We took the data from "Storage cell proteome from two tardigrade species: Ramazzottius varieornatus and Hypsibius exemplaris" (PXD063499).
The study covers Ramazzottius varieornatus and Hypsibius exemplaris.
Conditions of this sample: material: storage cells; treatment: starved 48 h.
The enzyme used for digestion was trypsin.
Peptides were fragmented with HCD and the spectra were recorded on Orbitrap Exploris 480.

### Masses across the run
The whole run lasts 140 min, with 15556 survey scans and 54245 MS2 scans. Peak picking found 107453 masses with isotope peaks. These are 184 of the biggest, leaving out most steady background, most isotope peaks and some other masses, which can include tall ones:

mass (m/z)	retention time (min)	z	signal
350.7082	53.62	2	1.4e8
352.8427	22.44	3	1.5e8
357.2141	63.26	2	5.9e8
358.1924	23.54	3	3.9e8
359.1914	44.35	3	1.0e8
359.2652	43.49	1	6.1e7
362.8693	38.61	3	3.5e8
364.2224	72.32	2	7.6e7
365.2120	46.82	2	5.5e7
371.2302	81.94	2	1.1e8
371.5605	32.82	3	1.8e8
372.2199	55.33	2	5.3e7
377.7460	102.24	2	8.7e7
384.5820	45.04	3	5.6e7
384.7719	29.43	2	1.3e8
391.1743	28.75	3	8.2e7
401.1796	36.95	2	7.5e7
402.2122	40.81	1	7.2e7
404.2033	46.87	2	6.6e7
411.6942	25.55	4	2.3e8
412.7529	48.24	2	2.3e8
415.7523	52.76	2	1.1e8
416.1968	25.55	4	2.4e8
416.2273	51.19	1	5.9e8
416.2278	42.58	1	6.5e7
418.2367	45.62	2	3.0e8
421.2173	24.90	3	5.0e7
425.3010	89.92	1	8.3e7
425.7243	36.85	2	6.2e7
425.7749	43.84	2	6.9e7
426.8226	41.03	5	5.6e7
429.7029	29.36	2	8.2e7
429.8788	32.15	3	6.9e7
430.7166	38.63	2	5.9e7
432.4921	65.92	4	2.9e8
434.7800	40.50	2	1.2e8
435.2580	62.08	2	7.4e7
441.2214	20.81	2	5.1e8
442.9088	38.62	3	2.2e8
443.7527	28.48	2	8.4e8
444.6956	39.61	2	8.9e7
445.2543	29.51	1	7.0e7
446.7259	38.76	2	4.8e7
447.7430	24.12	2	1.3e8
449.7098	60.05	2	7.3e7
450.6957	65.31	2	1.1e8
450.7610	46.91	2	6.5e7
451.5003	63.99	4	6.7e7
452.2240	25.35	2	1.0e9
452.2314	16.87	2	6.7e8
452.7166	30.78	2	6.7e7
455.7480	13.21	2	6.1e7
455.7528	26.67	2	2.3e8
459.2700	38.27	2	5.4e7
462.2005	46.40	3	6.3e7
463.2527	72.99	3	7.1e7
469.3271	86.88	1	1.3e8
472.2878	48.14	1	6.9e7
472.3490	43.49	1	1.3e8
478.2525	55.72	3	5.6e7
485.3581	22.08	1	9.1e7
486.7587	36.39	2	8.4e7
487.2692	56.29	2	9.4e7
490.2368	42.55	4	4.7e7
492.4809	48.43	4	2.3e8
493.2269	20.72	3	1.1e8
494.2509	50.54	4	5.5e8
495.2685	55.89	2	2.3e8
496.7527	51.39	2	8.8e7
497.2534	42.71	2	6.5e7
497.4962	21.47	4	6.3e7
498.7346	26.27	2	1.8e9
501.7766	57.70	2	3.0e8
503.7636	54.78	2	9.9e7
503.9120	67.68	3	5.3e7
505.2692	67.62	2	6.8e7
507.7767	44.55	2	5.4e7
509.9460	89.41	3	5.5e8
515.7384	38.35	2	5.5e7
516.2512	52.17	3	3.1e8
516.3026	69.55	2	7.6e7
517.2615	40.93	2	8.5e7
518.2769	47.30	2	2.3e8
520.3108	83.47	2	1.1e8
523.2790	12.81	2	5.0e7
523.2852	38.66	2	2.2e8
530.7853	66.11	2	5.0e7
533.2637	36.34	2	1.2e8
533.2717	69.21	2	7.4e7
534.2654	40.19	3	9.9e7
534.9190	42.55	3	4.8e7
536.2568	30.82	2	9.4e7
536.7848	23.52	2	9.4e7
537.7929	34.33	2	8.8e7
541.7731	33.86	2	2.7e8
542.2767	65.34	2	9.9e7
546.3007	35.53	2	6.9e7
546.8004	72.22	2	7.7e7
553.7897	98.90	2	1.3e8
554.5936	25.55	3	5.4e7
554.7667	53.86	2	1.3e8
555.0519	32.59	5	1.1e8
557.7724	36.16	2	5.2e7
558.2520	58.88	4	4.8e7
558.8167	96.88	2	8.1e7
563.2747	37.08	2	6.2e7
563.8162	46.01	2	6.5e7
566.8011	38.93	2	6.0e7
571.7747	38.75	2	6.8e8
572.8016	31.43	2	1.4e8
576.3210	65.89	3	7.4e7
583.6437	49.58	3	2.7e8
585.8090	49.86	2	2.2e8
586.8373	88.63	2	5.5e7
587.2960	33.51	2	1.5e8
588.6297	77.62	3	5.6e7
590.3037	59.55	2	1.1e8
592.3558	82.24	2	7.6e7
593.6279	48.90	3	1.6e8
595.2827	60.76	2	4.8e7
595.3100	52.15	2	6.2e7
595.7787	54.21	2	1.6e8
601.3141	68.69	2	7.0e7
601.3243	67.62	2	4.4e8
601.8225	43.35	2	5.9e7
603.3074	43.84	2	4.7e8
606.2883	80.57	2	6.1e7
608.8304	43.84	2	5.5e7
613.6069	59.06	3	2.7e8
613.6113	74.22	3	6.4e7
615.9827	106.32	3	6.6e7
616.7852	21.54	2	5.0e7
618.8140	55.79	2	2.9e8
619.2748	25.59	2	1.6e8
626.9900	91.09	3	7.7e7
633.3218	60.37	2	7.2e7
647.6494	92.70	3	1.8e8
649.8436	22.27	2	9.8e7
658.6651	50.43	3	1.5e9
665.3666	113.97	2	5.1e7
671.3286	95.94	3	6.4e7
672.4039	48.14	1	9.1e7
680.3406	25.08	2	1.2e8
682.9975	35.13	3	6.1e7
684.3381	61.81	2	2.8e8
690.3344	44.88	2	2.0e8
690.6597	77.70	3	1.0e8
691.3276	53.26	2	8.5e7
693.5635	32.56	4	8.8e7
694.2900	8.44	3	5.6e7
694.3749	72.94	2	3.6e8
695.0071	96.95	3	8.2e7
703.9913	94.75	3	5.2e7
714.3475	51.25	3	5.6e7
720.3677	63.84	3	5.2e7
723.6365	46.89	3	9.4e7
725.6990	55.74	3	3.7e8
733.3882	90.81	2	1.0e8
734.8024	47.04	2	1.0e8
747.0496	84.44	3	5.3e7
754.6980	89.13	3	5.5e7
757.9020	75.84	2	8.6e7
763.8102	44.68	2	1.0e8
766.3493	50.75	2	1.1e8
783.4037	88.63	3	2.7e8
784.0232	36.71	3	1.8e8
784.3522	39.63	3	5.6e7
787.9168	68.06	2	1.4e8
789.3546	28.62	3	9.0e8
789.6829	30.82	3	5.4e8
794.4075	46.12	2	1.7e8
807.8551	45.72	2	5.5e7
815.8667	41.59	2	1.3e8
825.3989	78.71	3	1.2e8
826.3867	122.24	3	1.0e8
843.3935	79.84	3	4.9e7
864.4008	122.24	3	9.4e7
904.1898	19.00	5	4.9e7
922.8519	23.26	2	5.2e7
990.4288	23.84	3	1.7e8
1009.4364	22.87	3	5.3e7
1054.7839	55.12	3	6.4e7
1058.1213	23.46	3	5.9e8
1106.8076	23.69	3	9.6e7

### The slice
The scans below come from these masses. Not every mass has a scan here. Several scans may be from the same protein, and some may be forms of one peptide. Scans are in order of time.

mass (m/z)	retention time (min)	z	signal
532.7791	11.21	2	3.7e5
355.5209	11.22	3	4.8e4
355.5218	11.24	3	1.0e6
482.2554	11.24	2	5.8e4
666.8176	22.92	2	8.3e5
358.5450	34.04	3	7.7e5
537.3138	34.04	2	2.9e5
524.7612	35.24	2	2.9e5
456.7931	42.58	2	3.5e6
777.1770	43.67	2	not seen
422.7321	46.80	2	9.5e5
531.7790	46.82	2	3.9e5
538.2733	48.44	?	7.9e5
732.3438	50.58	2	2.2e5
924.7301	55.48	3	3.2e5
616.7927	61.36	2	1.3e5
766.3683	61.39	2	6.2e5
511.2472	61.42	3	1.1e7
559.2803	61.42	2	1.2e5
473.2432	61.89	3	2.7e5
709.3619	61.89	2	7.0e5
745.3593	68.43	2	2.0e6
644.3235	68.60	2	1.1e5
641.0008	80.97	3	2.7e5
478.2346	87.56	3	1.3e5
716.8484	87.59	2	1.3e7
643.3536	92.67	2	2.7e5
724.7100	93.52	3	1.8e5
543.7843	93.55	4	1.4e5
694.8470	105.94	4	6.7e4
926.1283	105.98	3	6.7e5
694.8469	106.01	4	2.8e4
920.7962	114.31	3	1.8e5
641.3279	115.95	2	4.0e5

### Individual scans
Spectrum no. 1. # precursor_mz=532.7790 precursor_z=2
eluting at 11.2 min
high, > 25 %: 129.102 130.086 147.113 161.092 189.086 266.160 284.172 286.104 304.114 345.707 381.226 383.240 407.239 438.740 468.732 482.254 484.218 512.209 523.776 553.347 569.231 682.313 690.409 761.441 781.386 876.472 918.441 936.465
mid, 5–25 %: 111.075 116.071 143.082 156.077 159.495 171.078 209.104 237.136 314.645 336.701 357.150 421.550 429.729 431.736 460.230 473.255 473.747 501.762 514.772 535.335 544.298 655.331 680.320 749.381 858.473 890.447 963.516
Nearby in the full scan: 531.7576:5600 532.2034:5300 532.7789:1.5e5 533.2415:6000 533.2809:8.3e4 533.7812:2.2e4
Assigned peaks: y1 +K = 147.113, y2 +H = 284.172, y3 +V = 383.240, y5 +GI = 553.347, y6 +H = 690.409, y6²⁺ = 345.707, y7 +A = 761.441, y7²⁺ = 381.226, y8 +D = 876.472, y8²⁺ = 438.740, y9²⁺ +S = 482.254, b2 +TS = 189.086, b3 +D = 304.114, b5 +AH = 512.209, b6 +G = 569.231, b7 +I = 682.313, b8 +V = 781.386, b9 +H = 918.441, y1-H2O = 129.102, y1-NH3 = 130.086, y2-H2O = 266.160, y8-H2O²⁺ = 429.729, y9-H2O²⁺ = 473.255, y9-NH3²⁺ = 473.747, b2-H2O = 171.078, b3-H2O = 286.104, a2 = 161.092, a5 = 484.218, a9 = 890.447, p-H2O²⁺ = 523.776, int. AH = 209.104, int. VH = 237.136, int. HGIV = 407.239
Candidate sequences:
* TSDAHGIVHK, 0.99

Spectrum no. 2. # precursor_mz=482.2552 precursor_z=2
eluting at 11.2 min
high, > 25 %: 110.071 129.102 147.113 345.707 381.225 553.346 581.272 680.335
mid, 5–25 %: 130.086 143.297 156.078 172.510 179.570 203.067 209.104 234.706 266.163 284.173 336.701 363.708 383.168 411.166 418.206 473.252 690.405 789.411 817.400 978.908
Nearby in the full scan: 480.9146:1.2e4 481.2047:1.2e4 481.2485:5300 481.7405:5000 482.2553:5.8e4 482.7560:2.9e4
Relative to scan 1, this peptide measures about 101.05 Da lighter. The peaks in common include scan 1's y1, y2, y5, y6, y6²⁺ and y7²⁺. Moved by the same mass: scan 1's b3 to 203.067 (b2 here), b5 to 411.166 (b4 here), b7 to 581.272 (b6 here), b8 to 680.335 (b7 here), b9 to 817.400 (b8 here).
Assigned peaks: y1 +K = 147.113, y2 +H = 284.173, y5 +GIV = 553.346, y6 +H = 690.405, y6²⁺ = 345.707, y7²⁺ +A = 381.225, b2 +SD = 203.067, b4 +AH = 411.166, b6 +GI = 581.272, b7 +V = 680.335, b8 +H = 817.400, y1-H2O = 129.102, y1-NH3 = 130.086, y2-H2O = 266.163, a4 = 383.168, p-H2O²⁺ = 473.252, int. AH = 209.104, H immonium = 110.071
Candidate sequences:
* SDAHGIVHK, 0.99

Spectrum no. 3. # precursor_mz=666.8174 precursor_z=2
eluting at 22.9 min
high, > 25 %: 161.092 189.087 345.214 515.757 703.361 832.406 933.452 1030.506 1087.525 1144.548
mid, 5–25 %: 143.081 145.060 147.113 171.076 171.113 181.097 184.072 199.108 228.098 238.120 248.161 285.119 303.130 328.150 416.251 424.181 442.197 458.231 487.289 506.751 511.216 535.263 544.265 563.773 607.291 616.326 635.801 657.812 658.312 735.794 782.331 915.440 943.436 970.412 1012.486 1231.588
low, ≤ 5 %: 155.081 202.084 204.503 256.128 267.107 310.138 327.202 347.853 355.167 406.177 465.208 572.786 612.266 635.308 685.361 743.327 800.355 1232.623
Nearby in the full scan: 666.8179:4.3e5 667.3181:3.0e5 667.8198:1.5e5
Assigned peaks: y1 +K = 147.113, y2 +T = 248.161, y3 +P = 345.214, y4 +A = 416.251, y5 +A = 487.289, y6 +E = 616.326, y7 +S = 703.361, y8 +E = 832.406, y9 +T = 933.452, y10 +P = 1030.506, y10²⁺ = 515.757, y11 +G = 1087.525, y11²⁺ = 544.265, y12 +G = 1144.548, y13 +S = 1231.588, b2 +TS = 189.087, b4 +GG = 303.130, y3-H2O = 327.202, y9-H2O = 915.440, y10-H2O = 1012.486, y10-H2O²⁺ = 506.751, y11-H2O²⁺ = 535.263, y12-H2O²⁺ = 563.773, y13-H2O²⁺ = 607.291, b2-H2O = 171.076, b3-H2O = 228.098, b4-H2O = 285.119, b7-H2O = 612.266, b11-H2O = 970.412, a2 = 161.092, p-H2O²⁺ = 657.812, p-NH3²⁺ = 658.312, int. AA = 143.081, int. SG = 145.060, int. GP = 155.081, int. PT-CO = 171.113, int. PT-H2O = 181.097, int. SGG-H2O = 184.072, int. PT = 199.108, int. SGG = 202.084, int. GPT-H2O = 238.120, int. GPT = 256.128, int. PTE-H2O = 310.138, int. PTE = 328.150
Candidate sequences:
* TSGGPTESEAAPTK, 0.99

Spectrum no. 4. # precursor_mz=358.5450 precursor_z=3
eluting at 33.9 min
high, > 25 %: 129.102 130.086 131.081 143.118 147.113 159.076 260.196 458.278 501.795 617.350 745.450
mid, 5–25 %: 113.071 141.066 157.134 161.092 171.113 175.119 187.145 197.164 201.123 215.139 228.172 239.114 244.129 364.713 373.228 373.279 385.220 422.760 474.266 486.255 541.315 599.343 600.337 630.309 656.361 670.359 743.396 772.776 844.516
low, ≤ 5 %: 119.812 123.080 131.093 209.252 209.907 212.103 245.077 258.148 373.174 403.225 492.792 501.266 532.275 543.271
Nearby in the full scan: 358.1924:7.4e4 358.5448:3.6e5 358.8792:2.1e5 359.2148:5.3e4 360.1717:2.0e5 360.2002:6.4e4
Assigned peaks: y1 +K = 147.113, y2 +L = 260.196, y3 +I = 373.279, y3²⁺ = 187.145, y5 +DE = 617.350, y6 +K = 745.450, y6²⁺ = 373.228, y7 +V = 844.516, y7²⁺ = 422.760, y8²⁺ +A = 458.278, y9²⁺ +S = 501.795, b2 +AS = 159.076, y1-H2O = 129.102, y1-NH3 = 130.086, y5-H2O = 599.343, y6-NH3²⁺ = 364.713, y9-H2O²⁺ = 492.792, b2-H2O = 141.066, b3-H2O = 212.103, a2 = 131.081, int. AV-CO = 143.118, int. AV = 171.113, int. VK = 228.172, int. KD = 244.129, int. DE = 245.077, int. KDE = 373.174, int. KDEI = 486.255
Candidate sequences:
* ASAVKDEILK, 0.99

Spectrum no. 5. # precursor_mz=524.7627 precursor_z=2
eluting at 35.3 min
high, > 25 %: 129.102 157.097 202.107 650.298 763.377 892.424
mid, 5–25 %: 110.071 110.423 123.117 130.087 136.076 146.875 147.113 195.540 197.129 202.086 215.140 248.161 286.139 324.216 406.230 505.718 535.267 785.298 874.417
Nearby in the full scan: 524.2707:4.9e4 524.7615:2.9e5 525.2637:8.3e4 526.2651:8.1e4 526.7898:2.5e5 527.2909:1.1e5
Assigned peaks: y1 +K = 147.113, y2 +T = 248.161, y4 +SA = 406.230, y5 +E = 535.267, y6 +D = 650.298, y7 +I = 763.377, y8 +E = 892.424, b2 +GV = 157.097, b3 +E = 286.139, y1-NH3 = 130.087, y8-H2O = 874.417, a2 = 129.102
Candidate sequences:
* GVEIDESATK, 0.99

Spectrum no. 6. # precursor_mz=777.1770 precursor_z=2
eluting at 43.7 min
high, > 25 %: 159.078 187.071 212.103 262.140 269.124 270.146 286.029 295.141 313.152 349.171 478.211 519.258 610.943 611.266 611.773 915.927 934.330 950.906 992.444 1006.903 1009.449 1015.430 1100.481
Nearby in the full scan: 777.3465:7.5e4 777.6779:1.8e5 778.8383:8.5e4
Assigned peaks: nothing assigned
Candidate sequences: no reliable match

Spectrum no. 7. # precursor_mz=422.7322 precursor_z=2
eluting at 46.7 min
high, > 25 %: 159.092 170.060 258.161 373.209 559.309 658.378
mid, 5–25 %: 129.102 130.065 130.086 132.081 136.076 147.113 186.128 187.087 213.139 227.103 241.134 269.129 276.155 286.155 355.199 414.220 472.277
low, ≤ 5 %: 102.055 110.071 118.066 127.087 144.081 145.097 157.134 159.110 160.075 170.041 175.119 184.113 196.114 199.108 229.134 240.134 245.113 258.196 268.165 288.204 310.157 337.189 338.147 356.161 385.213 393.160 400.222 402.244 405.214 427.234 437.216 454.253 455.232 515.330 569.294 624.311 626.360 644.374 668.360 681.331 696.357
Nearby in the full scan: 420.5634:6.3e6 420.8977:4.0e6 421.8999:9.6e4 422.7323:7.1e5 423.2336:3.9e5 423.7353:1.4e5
Assigned peaks: y1 +K = 147.113, y2 +E = 276.155, y3 +P = 373.209, y4 +V = 472.277, y5 +S = 559.309, y6 +V = 658.378, b2 +WV = 286.155, y1-H2O = 129.102, y1-NH3 = 130.086, y3-H2O = 355.199, a2 = 258.161, p-NH3²⁺ = 414.220, int. PE-CO = 199.108, int. PE = 227.103, E immonium = 102.055, W immonium = 159.092
Candidate sequences:
* WVSVPEK, 0.99

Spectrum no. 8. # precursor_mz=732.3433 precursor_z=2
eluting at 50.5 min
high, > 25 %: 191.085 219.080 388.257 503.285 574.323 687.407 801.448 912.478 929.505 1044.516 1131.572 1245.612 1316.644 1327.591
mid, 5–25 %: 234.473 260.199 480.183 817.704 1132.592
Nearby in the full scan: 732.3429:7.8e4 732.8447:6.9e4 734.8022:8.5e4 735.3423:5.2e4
Assigned peaks: y2 +LK = 260.199, y3 +Q = 388.257, y4 +D = 503.285, y5 +A = 574.323, y6 +L = 687.407, y7 +N = 801.448, y8 +Q = 929.505, y9 +D = 1044.516, y10 +S = 1131.572, y11 +N = 1245.612, y12 +A = 1316.644, b2 +M[+15.9949]A = 219.080, y8-NH3 = 912.478, a2 = 191.085
Candidate sequences:
* M[+15.9949]ANSDQNLADQLK, 0.99

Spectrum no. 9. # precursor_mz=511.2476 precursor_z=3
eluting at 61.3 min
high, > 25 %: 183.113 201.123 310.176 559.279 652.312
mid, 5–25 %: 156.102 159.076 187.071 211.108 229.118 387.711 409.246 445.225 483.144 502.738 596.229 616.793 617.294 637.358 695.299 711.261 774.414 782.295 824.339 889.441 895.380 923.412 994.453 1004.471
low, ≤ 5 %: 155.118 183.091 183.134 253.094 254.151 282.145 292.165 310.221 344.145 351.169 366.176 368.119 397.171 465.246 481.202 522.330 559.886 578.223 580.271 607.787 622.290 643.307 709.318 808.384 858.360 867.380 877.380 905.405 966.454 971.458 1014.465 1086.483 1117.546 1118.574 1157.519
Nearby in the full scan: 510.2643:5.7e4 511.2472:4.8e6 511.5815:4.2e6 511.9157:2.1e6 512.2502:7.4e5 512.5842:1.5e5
Assigned peaks: y2 +YK = 310.176, y3 +V = 409.246, y4 +I = 522.330, y5 +D = 637.358, y6 +H = 774.414, y6²⁺ = 387.711, y7 +D = 889.441, y7²⁺ = 445.225, y8 +D = 1004.471, y8²⁺ = 502.738, y9 +L = 1117.546, y9²⁺ = 559.279, y10²⁺ +D = 616.793, y11²⁺ +A = 652.312, b2 +EV = 229.118, b8 = 895.380, y2-H2O = 292.165, y10-H2O²⁺ = 607.787, y11-H2O²⁺ = 643.307, b2-H2O = 211.108, b3-H2O = 282.145, b4-H2O = 397.171, a2 = 201.123, a8 = 867.380, int. AD-CO = 159.076, int. AD = 187.071, int. DH = 253.094, int. DLD = 344.145, int. HDI = 366.176, int. DDH = 368.119, int. HDIV = 465.246, int. LDDH = 481.202, int. DDHD = 483.144, y10²⁺ iso1 = 617.294
Candidate sequences:
* EVADLDDHDIVYK, 0.99

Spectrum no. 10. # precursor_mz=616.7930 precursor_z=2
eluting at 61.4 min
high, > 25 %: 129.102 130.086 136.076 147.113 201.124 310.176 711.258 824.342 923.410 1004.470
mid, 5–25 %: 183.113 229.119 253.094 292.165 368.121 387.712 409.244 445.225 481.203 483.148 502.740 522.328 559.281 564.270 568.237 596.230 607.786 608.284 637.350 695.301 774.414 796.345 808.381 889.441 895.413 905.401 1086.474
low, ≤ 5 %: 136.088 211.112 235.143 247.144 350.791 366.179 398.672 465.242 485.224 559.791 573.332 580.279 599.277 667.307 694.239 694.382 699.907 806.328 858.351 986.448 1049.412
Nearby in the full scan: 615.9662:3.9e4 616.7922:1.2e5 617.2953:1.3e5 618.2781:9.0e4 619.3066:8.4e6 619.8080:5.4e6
Compared with scan 9, the neutral mass is about 299.15 Da lighter. Shared peaks include scan 9's y5, y6, y6²⁺, y7, y7²⁺, y8, y8²⁺ and y9²⁺. Moved by the same mass: scan 9's b8 to 596.230 (b5 here).
Assigned peaks: y1 +K = 147.113, y2 +Y = 310.176, y3 +V = 409.244, y4 +I = 522.328, y5 +D = 637.350, y6 +H = 774.414, y6²⁺ = 387.712, y7 +D = 889.441, y7²⁺ = 445.225, y8 +D = 1004.470, y8²⁺ = 502.740, y9²⁺ +L = 559.281, b2 +DL = 229.119, b5 +DDH = 596.230, b6 +D = 711.258, b7 +I = 824.342, b8 +V = 923.410, b9 +Y = 1086.474, y1-H2O = 129.102, y1-NH3 = 130.086, y2-H2O = 292.165, b7-H2O = 806.328, b8-H2O = 905.401, a2 = 201.124, a5 = 568.237, a7 = 796.345, a8 = 895.413, p-H2O²⁺ = 607.786, p-NH3²⁺ = 608.284, int. DH = 253.094, int. HDI = 366.179, int. DDH = 368.121, int. LDDH = 481.203, int. DDHD = 483.148, Y immonium = 136.076
Candidate sequences:
* DLDDHDIVYK, 0.99

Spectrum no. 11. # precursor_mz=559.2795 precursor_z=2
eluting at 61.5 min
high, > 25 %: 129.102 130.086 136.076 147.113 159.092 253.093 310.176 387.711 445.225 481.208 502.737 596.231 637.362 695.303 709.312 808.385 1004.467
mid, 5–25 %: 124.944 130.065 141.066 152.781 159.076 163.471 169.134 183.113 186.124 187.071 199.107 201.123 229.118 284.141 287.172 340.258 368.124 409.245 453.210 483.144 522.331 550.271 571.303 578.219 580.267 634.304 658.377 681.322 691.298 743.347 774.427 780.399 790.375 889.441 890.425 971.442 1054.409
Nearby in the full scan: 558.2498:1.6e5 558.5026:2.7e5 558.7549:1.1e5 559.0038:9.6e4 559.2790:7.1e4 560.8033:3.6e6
Against scan 10, this peptide measures about 115.03 Da lighter. The peaks in common include scan 10's y3, y4, y5, y6²⁺, y7, y7²⁺, y8 and y8²⁺. Shifted by that mass: that scan's b5 to 481.208 (b4 here), b6 to 596.231 (b5 here), b7 to 709.312 (b6 here), b8 to 808.385 (b7 here), b9 to 971.442 (b8 here).
Assigned peaks: y1 +K = 147.113, y2 +Y = 310.176, y3 +V = 409.245, y4 +I = 522.331, y5 +D = 637.362, y6²⁺ +H = 387.711, y7 +D = 889.441, y7²⁺ = 445.225, y8 +D = 1004.467, y8²⁺ = 502.737, b2 +LD = 229.118, b4 +DH = 481.208, b5 +D = 596.231, b6 +I = 709.312, b7 +V = 808.385, b8 +Y = 971.442, y1-H2O = 129.102, y1-NH3 = 130.086, b5-H2O = 578.219, b6-H2O = 691.298, b7-H2O = 790.375, a2 = 201.123, a4 = 453.210, a6 = 681.322, p-H2O²⁺ = 550.271, int. DH = 253.093, int. DDHD = 483.144, Y immonium = 136.076
Candidate sequences:
* LDDHDIVYK, 0.99

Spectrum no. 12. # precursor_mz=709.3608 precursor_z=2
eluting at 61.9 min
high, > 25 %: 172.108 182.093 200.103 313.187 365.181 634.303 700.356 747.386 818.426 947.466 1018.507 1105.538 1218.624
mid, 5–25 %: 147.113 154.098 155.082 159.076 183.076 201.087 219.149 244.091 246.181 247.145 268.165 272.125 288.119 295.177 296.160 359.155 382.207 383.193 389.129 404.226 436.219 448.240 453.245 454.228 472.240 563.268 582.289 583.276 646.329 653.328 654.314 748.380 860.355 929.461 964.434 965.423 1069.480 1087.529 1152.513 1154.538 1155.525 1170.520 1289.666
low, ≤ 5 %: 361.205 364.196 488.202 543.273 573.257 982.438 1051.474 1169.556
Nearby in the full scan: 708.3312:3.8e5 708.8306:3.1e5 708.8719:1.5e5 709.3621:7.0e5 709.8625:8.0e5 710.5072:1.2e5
Assigned peaks: y1 +K = 147.113, y2 +V = 246.181, y3 +D = 361.205, y4 +S = 448.240, y5 +D = 563.268, y6 +A = 634.303, y7 +I = 747.386, y8 +A = 818.426, y9 +E = 947.466, y10 +A = 1018.507, y11 +S = 1105.538, y12 +I = 1218.624, y13 +A = 1289.666, b2 +QA = 200.103, b3 +I = 313.187, y9-H2O = 929.461, y11-H2O = 1087.529, b2-H2O = 182.093, b2-NH3 = 183.076, b3-H2O = 295.177, b3-NH3 = 296.160, b4-H2O = 382.207, b4-NH3 = 383.193, b5-H2O = 453.245, b5-NH3 = 454.228, b6-H2O = 582.289, b6-NH3 = 583.276, b7-H2O = 653.328, b7-NH3 = 654.314, b12-H2O = 1154.538, b12-NH3 = 1155.525, a2 = 172.108, p-H2O²⁺ = 700.356, int. SA = 159.076, int. AE = 201.087, int. AEA = 272.125, int. SAE = 288.119, int. SAEA = 359.155, int. ADSD = 389.129
Candidate sequences:
* QAISAEAIADSDVK, 0.99

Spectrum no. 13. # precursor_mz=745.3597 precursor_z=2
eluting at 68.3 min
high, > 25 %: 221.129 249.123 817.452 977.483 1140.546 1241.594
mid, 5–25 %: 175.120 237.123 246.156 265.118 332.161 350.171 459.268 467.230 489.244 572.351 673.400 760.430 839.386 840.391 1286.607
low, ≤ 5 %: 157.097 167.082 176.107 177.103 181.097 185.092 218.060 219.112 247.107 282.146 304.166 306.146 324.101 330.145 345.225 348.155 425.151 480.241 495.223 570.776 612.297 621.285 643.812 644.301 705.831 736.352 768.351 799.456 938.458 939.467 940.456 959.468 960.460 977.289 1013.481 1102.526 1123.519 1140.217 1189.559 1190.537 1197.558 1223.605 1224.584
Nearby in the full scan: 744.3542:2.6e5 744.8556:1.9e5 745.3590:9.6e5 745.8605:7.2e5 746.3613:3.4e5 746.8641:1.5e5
Assigned peaks: y1 +R = 175.120, y2 +A = 246.156, y3 +V = 345.225, y4 +N = 459.268, y5 +L = 572.351, y6 +T = 673.400, y7 +S = 760.430, y8 +G = 817.452, y9 +C[+57.0215] = 977.483, y9²⁺ = 489.244, y10 +Y = 1140.546, y10²⁺ = 570.776, y11 +T = 1241.594, b2 +TF = 249.123, b3 +T = 350.171, y9-H2O = 959.468, y9-NH3 = 960.460, y9-H2O²⁺ = 480.241, y10-NH3 = 1123.519, y11-H2O²⁺ = 612.297, b3-H2O = 332.161, b4-H2O = 495.223, a2 = 221.129, p-H2O²⁺ = 736.352, int. C[+57.0215]G = 218.060, int. TY-CO = 237.123, int. TY-H2O = 247.107, int. TY = 265.118, int. YC[+57.0215] = 324.101, int. TYC[+57.0215] = 425.151
Candidate sequences:
* TFTYC[+57.0215]GSTLNVAR, 0.99

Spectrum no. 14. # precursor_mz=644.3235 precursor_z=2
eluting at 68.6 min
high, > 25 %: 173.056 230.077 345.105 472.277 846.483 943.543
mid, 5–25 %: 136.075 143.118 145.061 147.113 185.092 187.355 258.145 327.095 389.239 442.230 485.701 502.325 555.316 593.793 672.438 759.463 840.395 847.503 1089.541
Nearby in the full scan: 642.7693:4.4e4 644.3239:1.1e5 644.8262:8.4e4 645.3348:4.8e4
Assigned peaks: y1 +K = 147.113, y3 +LE = 389.239, y4 +I = 502.325, y7 +SGL = 759.463, y9 +PS = 943.543, y9²⁺ = 472.277, b2 +DG = 173.056, b3 +G = 230.077, b4 +D = 345.105, y2-H2O = 258.145, b4-H2O = 327.095, a2 = 145.061, int. PS = 185.092, int. PSSGL = 442.230, int. PSSGLI = 555.316
Candidate sequences:
* DGGDPSSGLILEK, 0.99

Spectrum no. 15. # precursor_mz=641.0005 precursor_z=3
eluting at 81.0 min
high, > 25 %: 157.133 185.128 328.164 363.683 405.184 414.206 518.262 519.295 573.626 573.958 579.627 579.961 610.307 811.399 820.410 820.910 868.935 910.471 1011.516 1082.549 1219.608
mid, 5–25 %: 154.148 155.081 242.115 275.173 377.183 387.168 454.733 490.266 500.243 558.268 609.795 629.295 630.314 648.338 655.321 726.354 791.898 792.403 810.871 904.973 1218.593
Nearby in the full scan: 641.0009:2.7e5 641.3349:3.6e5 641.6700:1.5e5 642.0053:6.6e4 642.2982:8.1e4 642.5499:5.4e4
Assigned peaks: y3 +GAK = 275.173, y5 +PF = 519.295, y6 +E = 648.338, y7 +Y = 811.399, y10 +ATV = 1082.549, y11 +H = 1219.608, y11²⁺ = 610.307, y14²⁺ +SYI = 791.898, y15²⁺ +G = 820.410, y16²⁺ +P = 868.935, y16³⁺ = 579.627, b2 +LA = 185.128, b9 = 910.471, b10 +T = 1011.516, a2 = 157.133, int. PG = 155.081, int. PGS = 242.115, int. PGSYI = 518.262, int. PGSYIH = 655.321, y16³⁺ iso1 = 579.961, y14²⁺ iso1 = 792.403, y15²⁺ iso1 = 820.910
Candidate sequences:
* LAPGSYIHATVYEPFGAK, 0.99

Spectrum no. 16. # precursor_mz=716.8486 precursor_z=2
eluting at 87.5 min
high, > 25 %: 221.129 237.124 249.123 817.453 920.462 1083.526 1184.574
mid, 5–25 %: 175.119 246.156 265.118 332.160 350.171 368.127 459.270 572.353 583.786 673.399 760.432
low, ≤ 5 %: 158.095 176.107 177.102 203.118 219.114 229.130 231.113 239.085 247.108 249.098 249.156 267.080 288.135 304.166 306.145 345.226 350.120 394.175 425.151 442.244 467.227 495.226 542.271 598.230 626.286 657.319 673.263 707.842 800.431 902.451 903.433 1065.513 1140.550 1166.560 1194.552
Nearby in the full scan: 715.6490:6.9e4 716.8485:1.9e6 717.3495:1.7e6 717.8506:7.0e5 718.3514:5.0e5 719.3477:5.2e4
Against scan 13, this peptide measures about 57.02 Da lighter. The peaks in common include that scan's y1, y2, y3, y4, y5, y6, y7 and y8. Shifted by that mass, divided by the ion's charge: scan 13's y9 to 920.462, y10 to 1083.526, y10²⁺ to 542.271, y11 to 1184.574.
Assigned peaks: y1 +R = 175.119, y2 +A = 246.156, y3 +V = 345.226, y4 +N = 459.270, y5 +L = 572.353, y6 +T = 673.399, y7 +S = 760.432, y8 +G = 817.453, y9 +C = 920.462, y10 +Y = 1083.526, y10²⁺ = 542.271, y11 +T = 1184.574, b2 +TF = 249.123, b3 +T = 350.171, b6 +YCG = 673.263, y1-NH3 = 158.095, y2-NH3 = 229.130, y4-NH3 = 442.244, y8-NH3 = 800.431, y9-H2O = 902.451, y9-NH3 = 903.433, y10-H2O = 1065.513, y11-H2O = 1166.560, y11-H2O²⁺ = 583.786, y12-H2O²⁺ = 657.319, b2-H2O = 231.113, b3-H2O = 332.160, b4-H2O = 495.226, b5-H2O = 598.230, a2 = 221.129, p-H2O²⁺ = 707.842, int. TY-CO = 237.124, int. YC-CO = 239.085, int. TY-H2O = 247.108, int. TY = 265.118, int. YC = 267.080, int. TYC-H2O = 350.120, int. TYC = 368.127, int. TYCG = 425.151
Candidate sequences:
* TFTYCGSTLNVAR, 0.99

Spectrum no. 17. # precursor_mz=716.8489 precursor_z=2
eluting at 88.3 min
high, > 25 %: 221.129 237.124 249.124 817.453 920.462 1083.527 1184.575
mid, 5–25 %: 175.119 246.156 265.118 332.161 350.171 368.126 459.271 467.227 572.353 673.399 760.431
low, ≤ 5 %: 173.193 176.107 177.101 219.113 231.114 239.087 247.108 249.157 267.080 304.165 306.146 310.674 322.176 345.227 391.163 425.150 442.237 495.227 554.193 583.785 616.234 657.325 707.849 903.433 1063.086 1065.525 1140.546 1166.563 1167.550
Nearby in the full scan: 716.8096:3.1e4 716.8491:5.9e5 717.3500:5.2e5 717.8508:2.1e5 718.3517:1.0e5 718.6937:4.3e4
Same precursor as scan 16. Shared peaks include that scan's y4, y5, y6, y7, y8, y9, y10 and y11.
Assigned peaks: y1 +R = 175.119, y2 +A = 246.156, y3 +V = 345.227, y4 +N = 459.271, y5 +L = 572.353, y6 +T = 673.399, y7 +S = 760.431, y8 +G = 817.453, y9 +C = 920.462, y10 +Y = 1083.527, y11 +T = 1184.575, b2 +TF = 249.124, b3 +T = 350.171, y4-NH3 = 442.237, y9-NH3 = 903.433, y10-H2O = 1065.525, y11-H2O = 1166.563, y11-NH3 = 1167.550, y11-H2O²⁺ = 583.785, y12-H2O²⁺ = 657.325, b2-H2O = 231.114, b3-H2O = 332.161, b4-H2O = 495.227, a2 = 221.129, a3 = 322.176, p-H2O²⁺ = 707.849, int. TY-CO = 237.124, int. YC-CO = 239.087, int. TY-H2O = 247.108, int. TY = 265.118, int. YC = 267.080, int. TYC = 368.126, int. TYCG = 425.150
Candidate sequences:
* TFTYCGSTLNVAR, 0.99

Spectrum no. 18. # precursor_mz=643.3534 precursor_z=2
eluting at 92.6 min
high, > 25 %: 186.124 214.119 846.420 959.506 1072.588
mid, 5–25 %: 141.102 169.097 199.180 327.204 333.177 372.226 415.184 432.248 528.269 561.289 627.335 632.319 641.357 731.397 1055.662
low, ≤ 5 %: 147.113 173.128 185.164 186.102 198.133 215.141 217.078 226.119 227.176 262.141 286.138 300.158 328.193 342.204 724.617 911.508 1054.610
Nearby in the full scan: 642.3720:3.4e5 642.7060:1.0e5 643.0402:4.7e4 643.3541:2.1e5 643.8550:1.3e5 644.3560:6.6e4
Assigned peaks: y1 +K = 147.113, y2 +D = 262.141, y3 +A = 333.177, y4 +V = 432.248, y5 +E = 561.289, y6 +A = 632.319, y7 +V = 731.397, y8 +D = 846.420, y9 +L = 959.506, y10 +L = 1072.588, b2 +NV = 214.119, b3 +L = 327.204, a2 = 186.124, int. LL-CO = 199.180, int. LL = 227.176, int. DVA = 286.138, int. VAE = 300.158, int. LLD = 342.204, int. DVAE = 415.184
Candidate sequences:
* NVLLDVAEVADK, 0.99

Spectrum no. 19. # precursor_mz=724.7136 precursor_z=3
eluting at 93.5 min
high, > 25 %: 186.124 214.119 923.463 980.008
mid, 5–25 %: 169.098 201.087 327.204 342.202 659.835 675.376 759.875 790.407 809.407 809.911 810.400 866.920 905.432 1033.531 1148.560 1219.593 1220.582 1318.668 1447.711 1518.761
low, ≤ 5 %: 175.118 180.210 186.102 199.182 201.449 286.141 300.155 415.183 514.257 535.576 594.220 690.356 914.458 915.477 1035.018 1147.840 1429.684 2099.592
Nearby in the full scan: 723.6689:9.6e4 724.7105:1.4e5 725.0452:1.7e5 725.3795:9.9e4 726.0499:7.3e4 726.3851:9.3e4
Compared with scan 18, the neutral mass is about 886.43 Da heavier. Recurring here: scan 18's b2 and b3. Moved by the same mass: that scan's y1 to 1033.531 (y9 here), y2 to 1148.560 (y10 here), y3 to 1219.593 (y11 here), y4 to 1318.668 (y12 here), y5 to 1447.711 (y13 here).
Assigned peaks: y1 +R = 175.118, y6 = 675.376, y7 +D = 790.407, y8 +D = 905.432, y9 +K = 1033.531, y10 +D = 1148.560, y11 +A = 1219.593, y12 +V = 1318.668, y12²⁺ = 659.835, y13 +E = 1447.711, y14 +A = 1518.761, y14²⁺ = 759.875, y15²⁺ +V = 809.407, y16²⁺ +D = 866.920, y17²⁺ +L = 923.463, y18²⁺ +L = 980.008, b2 +NV = 214.119, b3 +L = 327.204, y13-H2O = 1429.684, y17-H2O²⁺ = 914.458, a2 = 186.124, int. AE = 201.087, int. DVA = 286.141, int. VAE = 300.155, int. LLD = 342.202, int. DVAE = 415.183, y15²⁺ iso1 = 809.911
Candidate sequences:
* NVLLDVAEVADKDDTTGLQR, 0.99

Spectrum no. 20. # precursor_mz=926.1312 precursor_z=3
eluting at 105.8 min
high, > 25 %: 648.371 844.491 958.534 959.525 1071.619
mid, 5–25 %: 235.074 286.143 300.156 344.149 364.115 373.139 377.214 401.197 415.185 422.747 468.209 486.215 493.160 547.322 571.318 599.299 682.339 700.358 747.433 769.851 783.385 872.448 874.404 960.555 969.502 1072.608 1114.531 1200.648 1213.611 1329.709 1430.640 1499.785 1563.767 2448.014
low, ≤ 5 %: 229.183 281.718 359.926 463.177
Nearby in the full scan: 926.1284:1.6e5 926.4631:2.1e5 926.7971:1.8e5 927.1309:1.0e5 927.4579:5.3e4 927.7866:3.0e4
Assigned peaks: y3 +TTR = 377.214, y5 +GL = 547.322, y6 +T = 648.371, y7 +V = 747.433, y8 +P = 844.491, y8²⁺ = 422.747, y9 +N = 958.534, y10 +I = 1071.619, y11 +E = 1200.648, y12 +E = 1329.709, y14 +SM[+15.9949] = 1563.767, b3 +ADL = 300.156, b4 +D = 415.185, b5 +A = 486.215, b6 +L = 599.299, b7 +T = 700.358, b9 +TA = 872.448, b11 +QN = 1114.531, b12 +V = 1213.611, b5-H2O = 468.209, b7-H2O = 682.339, b8-H2O = 783.385, b14-NH3 = 1430.640, int. SM[+15.9949] = 235.074, int. DLD = 344.149, int. SM[+15.9949]E = 364.115, int. SM[+15.9949]EE = 493.160
Candidate sequences:
* ADLDALTTAQNVSM[+15.9949]EEINPVTGLTTR, 0.99

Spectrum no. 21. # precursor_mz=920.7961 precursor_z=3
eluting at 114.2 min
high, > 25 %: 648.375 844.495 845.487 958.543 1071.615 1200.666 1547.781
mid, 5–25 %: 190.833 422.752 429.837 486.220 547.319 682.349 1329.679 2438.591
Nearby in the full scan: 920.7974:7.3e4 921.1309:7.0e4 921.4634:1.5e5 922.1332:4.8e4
Against scan 20, this peptide measures about 16.01 Da lighter. Shared peaks include scan 20's b5, y5, y6, y8, y8²⁺, y9, y10 and y11. Shifted by that mass: that scan's y14 to 1547.781.
Assigned peaks: y5 = 547.319, y6 +T = 648.375, y8 +PV = 844.495, y8²⁺ = 422.752, y9 +N = 958.543, y10 +I = 1071.615, y11 +E = 1200.666, y12 +E = 1329.679, y14 +SM = 1547.781, b5 = 486.220, b7-H2O = 682.349
Candidate sequences:
* ADLDALTTAQNVSMEEINPVTGLTTR, 0.90

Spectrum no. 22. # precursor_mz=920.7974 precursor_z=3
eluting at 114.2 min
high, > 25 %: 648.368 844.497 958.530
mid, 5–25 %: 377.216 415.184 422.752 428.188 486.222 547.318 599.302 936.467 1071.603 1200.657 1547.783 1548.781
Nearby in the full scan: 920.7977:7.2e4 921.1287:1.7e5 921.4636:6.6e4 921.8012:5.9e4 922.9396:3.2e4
Same precursor as scan 21 and at about the same time. Recurring here: scan 21's y5, y6, y8, y8²⁺, y9, y10, y11 and y14.
Assigned peaks: y3 +TTR = 377.216, y5 +GL = 547.318, y6 +T = 648.368, y8 +PV = 844.497, y8²⁺ = 422.752, y9 +N = 958.530, y10 +I = 1071.603, y11 +E = 1200.657, y14 +SME = 1547.783, b4 = 415.184, b5 +A = 486.222, b6 +L = 599.302, y17-NH3²⁺ = 936.467, y14 iso1 = 1548.781
Candidate sequences:
* ADLDALTTAQNVSMEEINPVTGLTTR, 0.90

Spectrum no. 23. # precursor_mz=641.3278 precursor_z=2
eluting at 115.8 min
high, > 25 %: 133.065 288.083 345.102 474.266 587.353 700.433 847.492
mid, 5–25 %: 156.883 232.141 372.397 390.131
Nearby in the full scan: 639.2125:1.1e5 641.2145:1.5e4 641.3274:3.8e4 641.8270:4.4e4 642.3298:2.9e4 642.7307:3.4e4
Assigned peaks: y2 +GR = 232.141, y4 +IE = 474.266, y5 +I = 587.353, y6 +L = 700.433, y7 +F = 847.492, b3 +GDD = 288.083
Candidate sequences:
* GDDFFLIIEGR, 0.99

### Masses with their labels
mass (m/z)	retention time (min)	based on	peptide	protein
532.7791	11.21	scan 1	TSDAHGIVHK	SAHS11 (A0A1D1URS8)
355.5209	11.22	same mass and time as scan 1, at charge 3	TSDAHGIVHK	SAHS11 (A0A1D1URS8)
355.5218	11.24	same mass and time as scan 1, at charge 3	TSDAHGIVHK	SAHS11 (A0A1D1URS8)
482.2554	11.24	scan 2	SDAHGIVHK	SAHS11 (A0A1D1URS8)
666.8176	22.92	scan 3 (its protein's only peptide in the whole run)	TSGGPTESEAAPTK	Histone H2A (A0A1D1VUZ4) (rests on one peptide)
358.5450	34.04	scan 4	ASAVKDEILK	Cystatin domain-containing protein (A0A1D1UCS4)
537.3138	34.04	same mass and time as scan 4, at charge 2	ASAVKDEILK	Cystatin domain-containing protein (A0A1D1UCS4)
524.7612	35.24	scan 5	GVEIDESATK	Spaetzle domain-containing protein (A0A1D1UFX3)
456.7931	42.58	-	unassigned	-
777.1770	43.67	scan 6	unassigned	-
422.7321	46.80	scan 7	WVSVPEK	SAHS11 (A0A1D1URS8)
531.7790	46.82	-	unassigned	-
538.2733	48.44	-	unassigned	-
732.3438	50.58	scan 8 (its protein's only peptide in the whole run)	M[+15.9949]ANSDQNLADQLK	Dehydrogenase/reductase SDR family member 11 (A0A1D1VK08) (rests on one peptide)
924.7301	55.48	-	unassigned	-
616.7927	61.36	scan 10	DLDDHDIVYK	SAHS11 (A0A1D1URS8)
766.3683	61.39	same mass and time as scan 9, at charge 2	EVADLDDHDIVYK	SAHS11 (A0A1D1URS8)
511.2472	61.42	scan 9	EVADLDDHDIVYK	SAHS11 (A0A1D1URS8)
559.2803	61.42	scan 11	LDDHDIVYK	SAHS11 (A0A1D1URS8)
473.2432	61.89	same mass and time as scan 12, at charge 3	QAISAEAIADSDVK	cAMP-dependent protein kinase regulatory subunit (A0A1D1VAI1)
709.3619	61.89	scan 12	QAISAEAIADSDVK	cAMP-dependent protein kinase regulatory subunit (A0A1D1VAI1)
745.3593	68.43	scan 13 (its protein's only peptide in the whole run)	TFTYC[+57.0215]GSTLNVAR	Uncharacterized protein (A0A1D1VGG3) (rests on one peptide)
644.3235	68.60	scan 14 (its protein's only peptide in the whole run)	DGGDPSSGLILEK	Vesicle tethering protein Uso1/P115-like head domain-containing protein (A0A1D1V794) (rests on one peptide)
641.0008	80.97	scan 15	LAPGSYIHATVYEPFGAK	Cystatin domain-containing protein (A0A1D1UCS4)
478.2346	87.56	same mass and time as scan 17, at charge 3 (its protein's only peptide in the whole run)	TFTYCGSTLNVAR	Uncharacterized protein (A0A1D1VGG3) (rests on one peptide)
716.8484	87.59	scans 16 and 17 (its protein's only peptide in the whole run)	TFTYCGSTLNVAR	Uncharacterized protein (A0A1D1VGG3) (rests on one peptide)
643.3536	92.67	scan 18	NVLLDVAEVADK	Spaetzle domain-containing protein (A0A1D1UFX3)
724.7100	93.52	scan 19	NVLLDVAEVADKDDTTGLQR	Spaetzle domain-containing protein (A0A1D1UFX3)
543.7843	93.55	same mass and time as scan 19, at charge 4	NVLLDVAEVADKDDTTGLQR	Spaetzle domain-containing protein (A0A1D1UFX3)
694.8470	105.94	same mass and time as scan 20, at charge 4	ADLDALTTAQNVSM[+15.9949]EEINPVTGLTTR	Globin domain-containing protein (A0A1D1VZ19)
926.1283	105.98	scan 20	ADLDALTTAQNVSM[+15.9949]EEINPVTGLTTR	Globin domain-containing protein (A0A1D1VZ19)
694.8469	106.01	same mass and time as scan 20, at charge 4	ADLDALTTAQNVSM[+15.9949]EEINPVTGLTTR	Globin domain-containing protein (A0A1D1VZ19)
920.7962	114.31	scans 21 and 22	ADLDALTTAQNVSMEEINPVTGLTTR	Globin domain-containing protein (A0A1D1VZ19)
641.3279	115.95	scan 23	GDDFFLIIEGR	cAMP-dependent protein kinase regulatory subunit (A0A1D1VAI1)

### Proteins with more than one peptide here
- Scans 1, 2, 7, 9, 10 and 11: 6 peptides of SAHS11 (RvY_02438-1, A0A1D1URS8). These scans cover residues 40-46, 91-103 and 155-164 of its 171 residues.
- Scans 4 and 15: 2 peptides of Cystatin domain-containing protein (RvY_00170-1, A0A1D1UCS4). These scans cover residues 43-52 and 84-101 of its 125 residues.
- Scans 5, 18 and 19: 3 peptides of Spaetzle domain-containing protein (RvY_01324-1, A0A1D1UFX3). These scans cover residues 286-295 and 394-413 of its 544 residues.
- Scans 12 and 23: 2 peptides of cAMP-dependent protein kinase regulatory subunit (RvY_09123-1, A0A1D1VAI1). These scans cover residues 93-106 and 286-296 of its 379 residues.